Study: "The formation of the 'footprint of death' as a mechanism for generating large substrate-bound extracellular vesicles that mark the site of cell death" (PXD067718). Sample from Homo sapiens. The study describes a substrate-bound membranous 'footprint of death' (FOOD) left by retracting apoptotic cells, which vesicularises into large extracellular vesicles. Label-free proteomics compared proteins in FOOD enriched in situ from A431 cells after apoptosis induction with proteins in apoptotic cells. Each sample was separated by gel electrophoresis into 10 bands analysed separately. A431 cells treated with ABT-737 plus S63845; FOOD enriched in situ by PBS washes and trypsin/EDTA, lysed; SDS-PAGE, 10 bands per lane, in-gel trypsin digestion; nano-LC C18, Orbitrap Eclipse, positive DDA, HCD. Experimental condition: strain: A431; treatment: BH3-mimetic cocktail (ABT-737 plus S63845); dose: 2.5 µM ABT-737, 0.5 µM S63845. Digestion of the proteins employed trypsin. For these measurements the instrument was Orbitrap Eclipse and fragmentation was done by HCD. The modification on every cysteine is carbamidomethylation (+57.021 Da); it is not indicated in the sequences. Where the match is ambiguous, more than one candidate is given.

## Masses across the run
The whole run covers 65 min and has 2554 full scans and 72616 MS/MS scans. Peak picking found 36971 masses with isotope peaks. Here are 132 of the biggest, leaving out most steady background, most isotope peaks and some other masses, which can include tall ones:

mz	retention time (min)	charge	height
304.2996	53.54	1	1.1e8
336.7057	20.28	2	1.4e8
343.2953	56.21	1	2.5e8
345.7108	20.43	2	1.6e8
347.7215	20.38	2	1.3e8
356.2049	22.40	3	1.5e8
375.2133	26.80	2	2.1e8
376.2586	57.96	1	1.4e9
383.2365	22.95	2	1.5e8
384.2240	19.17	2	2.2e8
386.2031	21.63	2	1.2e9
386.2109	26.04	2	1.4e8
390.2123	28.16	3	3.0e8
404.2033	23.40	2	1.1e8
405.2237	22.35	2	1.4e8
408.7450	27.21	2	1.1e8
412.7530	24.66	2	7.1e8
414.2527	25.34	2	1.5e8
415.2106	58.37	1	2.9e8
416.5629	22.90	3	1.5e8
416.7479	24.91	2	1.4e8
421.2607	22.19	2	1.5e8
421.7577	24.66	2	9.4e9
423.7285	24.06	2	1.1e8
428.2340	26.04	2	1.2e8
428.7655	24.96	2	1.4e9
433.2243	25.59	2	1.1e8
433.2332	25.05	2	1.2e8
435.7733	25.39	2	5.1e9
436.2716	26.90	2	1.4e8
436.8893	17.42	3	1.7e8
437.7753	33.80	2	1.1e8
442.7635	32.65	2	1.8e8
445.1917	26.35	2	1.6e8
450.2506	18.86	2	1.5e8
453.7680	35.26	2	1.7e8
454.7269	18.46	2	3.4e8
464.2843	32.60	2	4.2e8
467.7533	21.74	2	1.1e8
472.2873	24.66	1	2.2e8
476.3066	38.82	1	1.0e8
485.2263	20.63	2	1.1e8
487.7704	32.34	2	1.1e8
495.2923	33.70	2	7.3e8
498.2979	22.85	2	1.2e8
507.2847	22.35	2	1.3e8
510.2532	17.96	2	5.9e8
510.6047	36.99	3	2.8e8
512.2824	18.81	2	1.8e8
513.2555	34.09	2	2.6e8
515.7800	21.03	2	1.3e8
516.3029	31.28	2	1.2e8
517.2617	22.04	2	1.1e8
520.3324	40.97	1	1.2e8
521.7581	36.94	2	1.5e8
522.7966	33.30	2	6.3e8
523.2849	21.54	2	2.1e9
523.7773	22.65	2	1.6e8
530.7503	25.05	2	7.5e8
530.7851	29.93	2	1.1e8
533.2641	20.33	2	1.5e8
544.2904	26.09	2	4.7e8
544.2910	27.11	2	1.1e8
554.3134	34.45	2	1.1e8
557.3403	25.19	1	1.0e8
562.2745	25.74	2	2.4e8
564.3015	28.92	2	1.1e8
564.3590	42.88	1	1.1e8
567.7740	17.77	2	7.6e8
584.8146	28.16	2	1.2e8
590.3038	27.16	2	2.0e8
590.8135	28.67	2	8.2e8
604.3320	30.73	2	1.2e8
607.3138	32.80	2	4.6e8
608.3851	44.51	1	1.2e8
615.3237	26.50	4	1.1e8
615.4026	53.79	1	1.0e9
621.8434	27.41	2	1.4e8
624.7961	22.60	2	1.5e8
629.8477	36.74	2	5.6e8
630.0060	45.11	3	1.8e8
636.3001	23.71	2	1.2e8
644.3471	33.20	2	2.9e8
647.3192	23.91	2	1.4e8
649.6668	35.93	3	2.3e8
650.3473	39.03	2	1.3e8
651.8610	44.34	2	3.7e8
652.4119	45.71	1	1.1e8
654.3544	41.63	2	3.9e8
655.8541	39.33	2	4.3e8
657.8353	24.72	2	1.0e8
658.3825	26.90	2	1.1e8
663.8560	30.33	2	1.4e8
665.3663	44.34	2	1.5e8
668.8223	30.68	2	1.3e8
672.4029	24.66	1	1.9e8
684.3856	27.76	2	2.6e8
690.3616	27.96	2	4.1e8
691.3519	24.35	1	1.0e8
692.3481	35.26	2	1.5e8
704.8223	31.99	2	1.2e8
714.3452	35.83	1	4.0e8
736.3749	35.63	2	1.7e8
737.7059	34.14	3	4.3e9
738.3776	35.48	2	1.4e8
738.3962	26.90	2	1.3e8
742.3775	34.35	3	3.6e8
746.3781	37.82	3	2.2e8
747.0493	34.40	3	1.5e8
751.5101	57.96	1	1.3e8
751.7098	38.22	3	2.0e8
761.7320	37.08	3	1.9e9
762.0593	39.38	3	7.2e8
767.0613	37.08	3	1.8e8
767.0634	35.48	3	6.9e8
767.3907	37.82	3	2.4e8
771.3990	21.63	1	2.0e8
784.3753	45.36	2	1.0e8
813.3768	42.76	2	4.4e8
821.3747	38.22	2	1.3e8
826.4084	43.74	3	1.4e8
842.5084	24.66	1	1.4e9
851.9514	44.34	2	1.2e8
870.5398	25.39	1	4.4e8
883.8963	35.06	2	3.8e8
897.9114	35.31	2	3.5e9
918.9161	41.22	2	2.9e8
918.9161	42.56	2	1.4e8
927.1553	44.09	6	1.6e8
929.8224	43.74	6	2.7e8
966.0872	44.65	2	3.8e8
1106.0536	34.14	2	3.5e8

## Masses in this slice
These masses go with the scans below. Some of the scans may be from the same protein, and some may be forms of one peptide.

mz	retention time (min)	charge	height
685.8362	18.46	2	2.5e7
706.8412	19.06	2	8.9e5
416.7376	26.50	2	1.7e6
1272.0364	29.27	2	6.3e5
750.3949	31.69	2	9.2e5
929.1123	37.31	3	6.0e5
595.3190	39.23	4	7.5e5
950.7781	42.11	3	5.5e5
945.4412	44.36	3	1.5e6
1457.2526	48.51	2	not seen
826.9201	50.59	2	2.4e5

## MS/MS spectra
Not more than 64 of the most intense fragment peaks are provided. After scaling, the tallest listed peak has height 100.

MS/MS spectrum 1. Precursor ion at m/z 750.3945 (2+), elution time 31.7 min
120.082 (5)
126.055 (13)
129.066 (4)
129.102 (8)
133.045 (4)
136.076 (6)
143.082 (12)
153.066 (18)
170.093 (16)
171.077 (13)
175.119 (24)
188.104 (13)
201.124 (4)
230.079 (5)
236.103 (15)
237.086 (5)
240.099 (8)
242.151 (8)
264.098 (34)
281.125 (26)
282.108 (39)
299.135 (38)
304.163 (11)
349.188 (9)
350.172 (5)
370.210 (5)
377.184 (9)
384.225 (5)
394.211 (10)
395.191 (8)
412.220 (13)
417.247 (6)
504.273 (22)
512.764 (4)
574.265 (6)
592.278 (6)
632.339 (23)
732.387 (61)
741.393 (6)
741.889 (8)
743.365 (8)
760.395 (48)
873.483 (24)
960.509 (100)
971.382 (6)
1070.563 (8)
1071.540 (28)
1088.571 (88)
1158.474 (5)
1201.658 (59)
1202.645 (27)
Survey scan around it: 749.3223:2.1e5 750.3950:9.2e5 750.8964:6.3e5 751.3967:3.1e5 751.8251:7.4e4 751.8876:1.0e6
Fragment annotation:
- y1 +R, 175.12
- y2 +E, 304.16
- y3 +I, 417.25
- y4 +S, 504.27
- y5 +Q, 632.34
- y6 +Q, 760.40
- y7 +I, 873.48
- y8 +S, 960.51
- y9 +Q, 1088.57
- y10 +I, 1201.66
- b1 +[+42.0106]-Q, 171.08
- b2 +Q, 299.14
- b3 +I, 412.22
- y6-NH3, 743.37
- y9-H2O, 1070.56
- y9-NH3, 1071.54
- b2-H2O, 281.13
- b2-NH3, 282.11
- b3-H2O, 394.21
- b3-NH3, 395.19
- a1, 143.08
- a3, 384.23
- precursor-H2O++, 741.39
- precursor-NH3++, 741.89
- internal-SI, 201.12
- internal-QI, 242.15
- internal-QIQ, 370.21
Call: [+42.0106]-QQIQSIQQSIER
Match probability: 0.65
Competing matches: something unlisted [0.35]

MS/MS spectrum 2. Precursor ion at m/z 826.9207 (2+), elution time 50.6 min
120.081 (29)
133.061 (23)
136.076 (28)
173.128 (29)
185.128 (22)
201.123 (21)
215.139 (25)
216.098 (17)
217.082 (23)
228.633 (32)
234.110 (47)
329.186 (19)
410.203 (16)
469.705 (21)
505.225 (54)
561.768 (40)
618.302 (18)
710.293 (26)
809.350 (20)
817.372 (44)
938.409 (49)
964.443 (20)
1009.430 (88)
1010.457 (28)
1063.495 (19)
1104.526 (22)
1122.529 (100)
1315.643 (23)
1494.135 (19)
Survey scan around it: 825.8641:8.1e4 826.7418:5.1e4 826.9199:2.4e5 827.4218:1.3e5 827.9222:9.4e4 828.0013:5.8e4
Fragment annotation:
- y1 +N, 133.06
- y2 +T, 234.11
- b6, 710.29
- b8 +VE, 938.41
- b8++, 469.71
- b9 +A, 1009.43
- b9++, 505.23
- b10 +L, 1122.53
- b10++, 561.77
- b11++ +I, 618.30
- y2-H2O, 216.10
- y2-NH3, 217.08
- y3-H2O, 329.19
- b10-H2O, 1104.53
- internal-AL, 185.13
- internal-LT, 215.14
Call: [+26.0157]-EHM[+15.9949]GNVVEALIALTN
Match probability: 0.30
Competing matches: something unlisted [0.70]

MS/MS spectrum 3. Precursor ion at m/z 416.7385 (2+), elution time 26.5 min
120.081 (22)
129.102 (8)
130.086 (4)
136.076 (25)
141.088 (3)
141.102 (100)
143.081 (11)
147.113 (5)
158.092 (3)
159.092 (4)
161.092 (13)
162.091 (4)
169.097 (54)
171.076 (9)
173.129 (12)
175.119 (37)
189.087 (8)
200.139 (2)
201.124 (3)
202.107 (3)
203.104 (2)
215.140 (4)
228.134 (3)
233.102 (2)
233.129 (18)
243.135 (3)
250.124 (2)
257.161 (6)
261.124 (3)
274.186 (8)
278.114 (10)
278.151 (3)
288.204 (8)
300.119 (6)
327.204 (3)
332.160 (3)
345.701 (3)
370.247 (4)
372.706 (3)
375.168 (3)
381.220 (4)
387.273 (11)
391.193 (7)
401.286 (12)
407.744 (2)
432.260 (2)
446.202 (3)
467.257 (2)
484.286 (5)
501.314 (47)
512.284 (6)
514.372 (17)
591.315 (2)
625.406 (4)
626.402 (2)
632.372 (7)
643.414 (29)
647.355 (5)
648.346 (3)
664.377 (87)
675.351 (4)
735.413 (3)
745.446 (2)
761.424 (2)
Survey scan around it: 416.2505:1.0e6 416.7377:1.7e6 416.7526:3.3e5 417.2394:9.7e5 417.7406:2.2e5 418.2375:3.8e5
Fragment annotation:
- y1 +R, 175.12
- y2 +V, 274.19
- y3 +L, 387.27
- y4 +N, 501.31
- y5 +Y, 664.38
- y6 +A, 735.41
- b2 +[+26.0157]-AA, 169.10
- b3 +Y, 332.16
- b4 +N, 446.20
- y1-NH3, 158.09
- y2-NH3, 257.16
- y3-NH3, 370.25
- y4-NH3, 484.29
- y5-NH3, 647.36
- a2, 141.10
- internal-NL-CO, 200.14
- internal-NL, 228.13
- internal-YN, 278.11
- internal-NLV, 327.20
- immonium Y, 136.08
Call: [+26.0157]-AAYNLVR
Match probability: 0.85
Competing matches: something unlisted [0.15]

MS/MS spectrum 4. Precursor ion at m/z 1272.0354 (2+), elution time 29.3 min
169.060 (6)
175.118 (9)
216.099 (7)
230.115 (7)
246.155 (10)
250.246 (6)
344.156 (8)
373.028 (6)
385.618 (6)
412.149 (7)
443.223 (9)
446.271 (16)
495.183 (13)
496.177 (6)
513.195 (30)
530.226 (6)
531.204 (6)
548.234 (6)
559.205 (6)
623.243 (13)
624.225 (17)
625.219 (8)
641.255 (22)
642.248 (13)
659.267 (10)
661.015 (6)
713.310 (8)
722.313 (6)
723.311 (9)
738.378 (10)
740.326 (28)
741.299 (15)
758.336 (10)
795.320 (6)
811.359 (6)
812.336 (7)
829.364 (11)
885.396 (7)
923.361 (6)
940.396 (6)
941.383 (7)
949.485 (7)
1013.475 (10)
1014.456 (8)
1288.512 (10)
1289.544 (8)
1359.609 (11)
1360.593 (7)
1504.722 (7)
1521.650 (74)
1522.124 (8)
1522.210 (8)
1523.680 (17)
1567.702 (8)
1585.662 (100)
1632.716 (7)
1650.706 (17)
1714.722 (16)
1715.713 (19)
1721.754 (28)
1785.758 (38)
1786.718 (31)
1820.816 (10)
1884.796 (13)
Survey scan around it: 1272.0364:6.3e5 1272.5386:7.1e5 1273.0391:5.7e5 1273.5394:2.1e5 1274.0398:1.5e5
Fragment annotation:
- y1 +R, 175.12
- y2 +A, 246.16
- y4 +SL, 446.27
- y6 +YE, 738.38
- y7 +M[+15.9949], 885.40
- y8 +Q, 1013.48
- y10 +CD, 1288.51
- y13 +PEA, 1585.66
- y14 +E, 1714.72
- y15 +A, 1785.76
- y16 +V, 1884.80
- b5, 531.20
- b6 +Q, 659.27
- b7 +V, 758.34
- b8 +A, 829.36
- y14-CH4SO, 1650.71
- y16-CH4SO, 1820.82
- b2-H2O, 169.06
- b4-H2O, 412.15
- b5-H2O, 513.20
- b6-H2O, 641.26
- b6-NH3, 642.25
- b7-H2O, 740.33
- b7-NH3, 741.30
- b8-H2O, 811.36
- b8-NH3, 812.34
- b9-H2O, 940.40
- b9-NH3, 941.38
- internal-NT, 216.10
- internal-TQ, 230.12
- internal-NTQ, 344.16
- internal-NTQV, 443.22
- y14 M+1, 1715.71
Call: EGENTQVAEPEACDQM[+15.9949]YESLAR
Match probability: 0.99

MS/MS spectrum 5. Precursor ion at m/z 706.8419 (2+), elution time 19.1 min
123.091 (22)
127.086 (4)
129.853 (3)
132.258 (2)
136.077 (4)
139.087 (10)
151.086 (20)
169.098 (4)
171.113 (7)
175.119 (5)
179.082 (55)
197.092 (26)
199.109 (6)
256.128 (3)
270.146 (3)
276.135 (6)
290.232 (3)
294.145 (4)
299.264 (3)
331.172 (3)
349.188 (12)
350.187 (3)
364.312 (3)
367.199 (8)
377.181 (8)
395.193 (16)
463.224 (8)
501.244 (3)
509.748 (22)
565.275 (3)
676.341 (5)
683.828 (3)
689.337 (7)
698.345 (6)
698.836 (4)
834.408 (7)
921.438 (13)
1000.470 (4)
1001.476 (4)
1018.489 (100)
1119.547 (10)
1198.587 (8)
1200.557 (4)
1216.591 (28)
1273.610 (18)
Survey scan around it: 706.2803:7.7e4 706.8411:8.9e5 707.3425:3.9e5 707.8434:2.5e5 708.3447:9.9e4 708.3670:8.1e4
Fragment annotation:
- y1 +R, 175.12
- y5, 463.22
- y7 +NV, 676.34
- y9 +GT, 834.41
- y10 +S, 921.44
- y11 +P, 1018.49
- y11++, 509.75
- y12 +T, 1119.55
- y13 +P, 1216.59
- y14 +G, 1273.61
- b2 +[+42.0106]-PG, 197.09
- b3 +P, 294.15
- b4 +T, 395.19
- y11-H2O, 1000.47
- y13-H2O, 1198.59
- b2-H2O, 179.08
- b3-H2O, 276.14
- b4-H2O, 377.18
- a2, 169.10
- a4, 367.20
- internal-PT-CO, 171.11
- internal-PT, 199.11
- internal-GPT, 256.13
- y11-H2O M+1, 1001.48
Call: [+42.0106]-PGPTPSGTNVGSSGR
Match probability: 0.99

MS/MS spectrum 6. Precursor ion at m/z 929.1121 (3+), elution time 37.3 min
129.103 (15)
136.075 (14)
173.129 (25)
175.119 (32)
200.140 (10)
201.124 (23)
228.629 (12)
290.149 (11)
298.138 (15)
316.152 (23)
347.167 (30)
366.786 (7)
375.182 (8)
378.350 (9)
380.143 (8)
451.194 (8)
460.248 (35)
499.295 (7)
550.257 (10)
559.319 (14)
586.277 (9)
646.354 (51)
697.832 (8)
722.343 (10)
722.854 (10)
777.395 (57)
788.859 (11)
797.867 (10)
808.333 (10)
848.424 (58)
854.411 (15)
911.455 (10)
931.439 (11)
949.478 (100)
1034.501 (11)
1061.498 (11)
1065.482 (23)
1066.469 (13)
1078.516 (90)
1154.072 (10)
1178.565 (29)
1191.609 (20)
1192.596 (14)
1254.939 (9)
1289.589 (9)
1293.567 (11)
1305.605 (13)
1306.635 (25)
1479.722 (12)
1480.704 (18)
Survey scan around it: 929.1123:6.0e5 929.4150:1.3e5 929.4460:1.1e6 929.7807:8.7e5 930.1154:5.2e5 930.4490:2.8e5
Fragment annotation:
- y1 +R, 175.12
- y2 +D, 290.15
- y3 +G, 347.17
- y4 +I, 460.25
- y5 +V, 559.32
- y6 +S, 646.35
- y7 +M, 777.40
- y8 +A, 848.42
- y9 +T, 949.48
- y10 +E, 1078.52
- y11 +L, 1191.61
- y14 +SSN, 1479.72
- y21++, 1154.07
- b2 +VT, 201.12
- b3 +D, 316.15
- b5 +YA, 550.26
- b7 +EE, 808.33
- b9 +KE, 1065.48
- b10 +I, 1178.57
- b11 +Q, 1306.64
- b13 +SS, 1480.70
- b14++ +N, 797.87
- b15++ +L, 854.41
- y10-NH3, 1061.50
- b3-H2O, 298.14
- b11-NH3, 1289.59
- b14-H2O++, 788.86
- a2, 173.13
- immonium Y, 136.08
Call: VTDYAEEKEIQSSNLETAMSVIGDR
Match probability: 0.99

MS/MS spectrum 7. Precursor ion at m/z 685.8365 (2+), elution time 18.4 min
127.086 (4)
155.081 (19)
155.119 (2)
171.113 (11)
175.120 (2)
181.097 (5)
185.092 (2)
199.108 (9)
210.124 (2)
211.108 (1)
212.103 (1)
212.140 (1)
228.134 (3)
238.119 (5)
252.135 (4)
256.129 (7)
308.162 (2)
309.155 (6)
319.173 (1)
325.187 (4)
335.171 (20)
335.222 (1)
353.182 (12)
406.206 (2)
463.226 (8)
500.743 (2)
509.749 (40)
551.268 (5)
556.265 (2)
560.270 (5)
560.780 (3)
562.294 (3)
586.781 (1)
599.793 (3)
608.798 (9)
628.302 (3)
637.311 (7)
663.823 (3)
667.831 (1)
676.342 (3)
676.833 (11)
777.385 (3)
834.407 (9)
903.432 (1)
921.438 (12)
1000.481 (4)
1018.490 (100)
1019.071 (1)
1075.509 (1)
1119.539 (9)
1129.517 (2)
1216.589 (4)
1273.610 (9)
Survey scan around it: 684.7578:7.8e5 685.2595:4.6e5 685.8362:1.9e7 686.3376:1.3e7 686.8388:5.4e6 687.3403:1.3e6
Relative to scan 5, this peptide measures about 42.01 Da lighter. Recurring here: scan 5's y7, y9, y10, y11, y11++, y12, y13 and y14. Shifted by that mass: scan 5's b2 to 155.08, b3 to 252.14, b4 to 353.18.
Fragment annotation:
- y1 +R, 175.12
- y3 +SG, 319.17
- y4 +S, 406.21
- y5 +G, 463.23
- y6 +V, 562.29
- y7 +N, 676.34
- y8 +T, 777.39
- y9 +G, 834.41
- y10 +S, 921.44
- y11 +P, 1018.49
- y11++, 509.75
- y12 +T, 1119.54
- y12++, 560.27
- y13 +P, 1216.59
- y13++, 608.80
- y14 +G, 1273.61
- y14++, 637.31
- b2 +PG, 155.08
- b3 +P, 252.14
- b4 +T, 353.18
- y10-H2O, 903.43
- y11-H2O, 1000.48
- y11-H2O++, 500.74
- y12-H2O++, 551.27
- y13-H2O++, 599.79
- y14-H2O++, 628.30
- b4-H2O, 335.17
- a2, 127.09
- a4, 325.19
- precursor-H2O++, 676.83
- internal-PT-CO, 171.11
- internal-PT-H2O, 181.10
- internal-PS, 185.09
- internal-PT, 199.11
- internal-GPT-H2O, 238.12
- internal-GPT, 256.13
Call: PGPTPSGTNVGSSGR
Match probability: 0.99

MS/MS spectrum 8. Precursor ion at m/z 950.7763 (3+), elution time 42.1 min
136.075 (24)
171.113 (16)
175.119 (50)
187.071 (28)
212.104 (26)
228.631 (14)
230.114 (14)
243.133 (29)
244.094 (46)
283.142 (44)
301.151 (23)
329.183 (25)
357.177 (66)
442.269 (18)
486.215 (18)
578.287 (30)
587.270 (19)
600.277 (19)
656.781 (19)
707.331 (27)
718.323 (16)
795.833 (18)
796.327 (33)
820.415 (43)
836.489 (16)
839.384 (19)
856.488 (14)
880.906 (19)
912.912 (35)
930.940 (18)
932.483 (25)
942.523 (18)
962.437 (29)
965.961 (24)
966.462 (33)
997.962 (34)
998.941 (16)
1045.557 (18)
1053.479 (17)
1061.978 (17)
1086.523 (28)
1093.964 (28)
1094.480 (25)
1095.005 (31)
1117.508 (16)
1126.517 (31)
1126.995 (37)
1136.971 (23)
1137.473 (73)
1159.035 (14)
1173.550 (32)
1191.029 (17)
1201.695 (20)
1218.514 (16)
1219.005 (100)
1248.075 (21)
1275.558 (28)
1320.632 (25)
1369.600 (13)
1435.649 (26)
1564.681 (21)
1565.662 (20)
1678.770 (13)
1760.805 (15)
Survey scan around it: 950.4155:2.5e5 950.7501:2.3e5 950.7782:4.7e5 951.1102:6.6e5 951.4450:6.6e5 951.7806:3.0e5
Fragment annotation:
- y1 +R, 175.12
- y5, 578.29
- y6 +E, 707.33
- y7 +L, 820.42
- y9 +HE, 1086.52
- y10++ +S, 587.27
- y11 +F, 1320.63
- y12 +D, 1435.65
- y12++, 718.32
- y13 +E, 1564.68
- y14++ +L, 839.38
- y15++ +M[+15.9949], 912.91
- y16++ +V, 962.44
- y17++ +A, 997.96
- y18++ +Q, 1061.98
- y19++ +E, 1126.52
- y20++ +E, 1191.03
- b2 +IG, 171.11
- b4 +GE, 357.18
- b11, 1173.55
- y15-CH4SO, 1760.81
- y15-CH4SO++, 880.91
- y17-CH4SO++, 965.96
- y18-NH3++, 1053.48
- y19-H2O++, 1117.51
- y20-CH4SO++, 1159.04
- a4, 329.18
- internal-GGE, 244.09
- y17-CH4SO++ M+1, 966.46
Call: IGGELEEQAVM[+15.9949]LEDFSHELESTQSR
Match probability: 0.99

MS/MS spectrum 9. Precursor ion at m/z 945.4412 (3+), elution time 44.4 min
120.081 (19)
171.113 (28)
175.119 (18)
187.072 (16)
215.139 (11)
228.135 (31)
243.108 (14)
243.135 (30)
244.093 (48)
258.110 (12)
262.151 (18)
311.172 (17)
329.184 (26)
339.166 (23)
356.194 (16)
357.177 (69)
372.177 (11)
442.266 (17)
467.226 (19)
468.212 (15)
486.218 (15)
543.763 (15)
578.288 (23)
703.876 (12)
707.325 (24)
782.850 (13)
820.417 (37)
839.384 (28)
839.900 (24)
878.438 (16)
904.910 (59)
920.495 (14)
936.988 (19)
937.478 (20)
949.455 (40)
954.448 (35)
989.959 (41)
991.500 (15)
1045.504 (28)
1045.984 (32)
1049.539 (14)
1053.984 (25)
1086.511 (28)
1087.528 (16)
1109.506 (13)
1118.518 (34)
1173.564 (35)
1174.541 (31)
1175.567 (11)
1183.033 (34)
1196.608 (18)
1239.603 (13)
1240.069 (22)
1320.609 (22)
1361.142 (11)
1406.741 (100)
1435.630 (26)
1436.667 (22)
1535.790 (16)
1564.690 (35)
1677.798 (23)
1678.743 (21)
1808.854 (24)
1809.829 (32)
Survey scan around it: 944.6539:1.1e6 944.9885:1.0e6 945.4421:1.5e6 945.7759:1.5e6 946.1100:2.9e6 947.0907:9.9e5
Compared with scan 8, the neutral mass is about 16.01 Da lighter. The peaks in common include that scan's y5, y6, y7, y9, y11, y12, y13 and y14++. Moved by the same mass, divided by the ion's charge: scan 8's y15++ to 904.91, y16++ to 954.45, y17++ to 989.96, y18++ to 1053.98, y19++ to 1118.52.
Fragment annotation:
- y1 +R, 175.12
- y2 +S, 262.15
- y5 +STQ, 578.29
- y6 +E, 707.33
- y7 +L, 820.42
- y8 +E, 949.46
- y9 +H, 1086.51
- y9++, 543.76
- y10 +S, 1173.56
- y11 +F, 1320.61
- y12 +D, 1435.63
- y13 +E, 1564.69
- y13++, 782.85
- y14 +L, 1677.80
- y14++, 839.38
- y15++ +M, 904.91
- y16++ +V, 954.45
- y17++ +A, 989.96
- y18++ +Q, 1053.98
- y19++ +E, 1118.52
- y20++ +E, 1183.03
- y24++, 1361.14
- b2 +IG, 171.11
- b3 +G, 228.14
- b4 +E, 357.18
- y19-H2O++, 1109.51
- y20-NH3++, 1174.54
- b4-H2O, 339.17
- a4, 329.18
- internal-GE, 187.07
- internal-EL-CO, 215.14
- internal-EL, 243.14
- internal-GGE, 244.09
- internal-EQ, 258.11
- internal-ELE, 372.18
- internal-SHEL, 467.23
- immonium F, 120.08
Call: IGGELEEQAVMLEDFSHELESTQSR
Match probability: 0.99
Probably mixed in: QNLEPLFEQYINNLR (2+), giving b2 243.11, b3 356.19, y7 920.50, y8 1049.54, y9 1196.61, y11 1406.74, y12 1535.79

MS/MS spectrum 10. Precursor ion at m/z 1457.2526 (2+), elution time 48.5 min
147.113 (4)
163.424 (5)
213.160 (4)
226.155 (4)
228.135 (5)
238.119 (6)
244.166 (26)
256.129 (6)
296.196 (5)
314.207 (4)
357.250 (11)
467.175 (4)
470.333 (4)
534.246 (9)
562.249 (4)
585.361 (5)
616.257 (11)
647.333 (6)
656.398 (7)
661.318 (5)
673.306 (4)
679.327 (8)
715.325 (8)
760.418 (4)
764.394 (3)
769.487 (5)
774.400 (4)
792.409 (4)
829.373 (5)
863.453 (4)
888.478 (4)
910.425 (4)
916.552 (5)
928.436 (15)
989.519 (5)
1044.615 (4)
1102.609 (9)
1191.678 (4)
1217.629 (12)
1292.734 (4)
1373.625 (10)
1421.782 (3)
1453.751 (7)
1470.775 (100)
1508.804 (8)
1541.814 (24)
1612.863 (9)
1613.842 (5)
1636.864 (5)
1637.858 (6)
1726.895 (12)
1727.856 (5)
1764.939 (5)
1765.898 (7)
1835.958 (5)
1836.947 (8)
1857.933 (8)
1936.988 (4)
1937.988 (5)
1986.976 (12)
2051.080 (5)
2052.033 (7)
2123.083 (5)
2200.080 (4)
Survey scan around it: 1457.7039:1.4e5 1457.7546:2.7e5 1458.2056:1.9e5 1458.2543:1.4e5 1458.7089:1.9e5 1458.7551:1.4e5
Fragment annotation:
- y1 +K, 147.11
- y2 +P, 244.17
- y3 +L, 357.25
- y4 +I, 470.33
- y5 +D, 585.36
- y6 +A, 656.40
- y7 +L, 769.49
- y8 +F, 916.55
- y9 +Q, 1044.62
- y10 +F, 1191.68
- y11 +T, 1292.73
- y12 +E, 1421.78
- y13 +S, 1508.80
- y14 +Q, 1636.86
- y15 +Q, 1764.94
- y16 +A, 1835.96
- y17 +T, 1936.99
- b2 +VL, 213.16
- b3 +T, 314.21
- b6 +YSD, 679.33
- b7 +L, 792.41
- b8 +A, 863.45
- y2-H2O, 226.16
- b3-H2O, 296.20
- b6-H2O, 661.32
- b7-H2O, 774.40
- internal-TYSD, 467.18
- y14 M+1, 1637.86
- y16 M+1, 1836.95
- y17 M+1, 1937.99
Call: VLTYSDLANTAQQSETFQFLADILPK
Match probability: 0.99

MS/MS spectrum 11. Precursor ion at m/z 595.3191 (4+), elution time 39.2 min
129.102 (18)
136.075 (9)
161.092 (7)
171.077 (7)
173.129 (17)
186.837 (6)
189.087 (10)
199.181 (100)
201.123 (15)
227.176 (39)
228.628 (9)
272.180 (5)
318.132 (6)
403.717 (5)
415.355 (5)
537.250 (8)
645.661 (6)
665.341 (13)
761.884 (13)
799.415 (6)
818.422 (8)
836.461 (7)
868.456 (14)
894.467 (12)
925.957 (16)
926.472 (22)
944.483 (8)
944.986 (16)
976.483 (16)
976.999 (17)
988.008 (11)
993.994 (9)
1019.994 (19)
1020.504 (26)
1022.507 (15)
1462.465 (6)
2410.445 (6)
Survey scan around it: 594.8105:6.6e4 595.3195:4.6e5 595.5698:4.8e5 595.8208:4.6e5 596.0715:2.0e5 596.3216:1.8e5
Fragment annotation:
- y4, 537.25
- y5 +K, 665.34
- y8 +EID, 1022.51
- y14++, 868.46
- y15++ +D, 925.96
- y16++ +T, 976.48
- y17++ +S, 1019.99
- b2 +LI, 227.18
- y1-H2O, 129.10
- y16-CH4SO++, 944.48
- y17-CH4SO++, 988.01
- a2, 199.18
- internal-ST-CO, 161.09
- internal-ST-H2O, 171.08
- internal-LS-CO, 173.13
- internal-ST, 189.09
- internal-LS, 201.12
- internal-TDT, 318.13
- y16-CH4SO++ M+1, 944.99
- y17++ M+1, 1020.50
Call: LILSTDTLEELKEIDKGM[+15.9949]WK
Match probability: 0.90

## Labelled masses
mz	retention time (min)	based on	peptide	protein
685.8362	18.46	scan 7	PGPTPSGTNVGSSGR	SEC61B
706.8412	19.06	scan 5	[+42.0106]-PGPTPSGTNVGSSGR	SEC61B
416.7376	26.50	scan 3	[+26.0157]-AAYNLVR	COTL1
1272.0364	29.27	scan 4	EGENTQVAEPEACDQM[+15.9949]YESLAR	UQCC2
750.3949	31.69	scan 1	[+42.0106]-QQIQSIQQSIER (uncertain)	SNU13, if the peptide is right
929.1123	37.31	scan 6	VTDYAEEKEIQSSNLETAMSVIGDR	HYPK
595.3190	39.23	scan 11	LILSTDTLEELKEIDKGM[+15.9949]WK	UQCC2
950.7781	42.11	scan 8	IGGELEEQAVM[+15.9949]LEDFSHELESTQSR	STX6
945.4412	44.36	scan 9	IGGELEEQAVMLEDFSHELESTQSR	STX6
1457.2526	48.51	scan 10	VLTYSDLANTAQQSETFQFLADILPK	CHRAC1
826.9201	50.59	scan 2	[+26.0157]-EHM[+15.9949]GNVVEALIALTN (only a guess)	HYPK, if the peptide is right

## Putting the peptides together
- Scans 4 and 11: 2 peptides of Ubiquinol-cytochrome c reductase complex assembly factor 2 (UQCC2, Q9BRT2). These scans cover residues 41-62 and 90-109 of its 126 residues.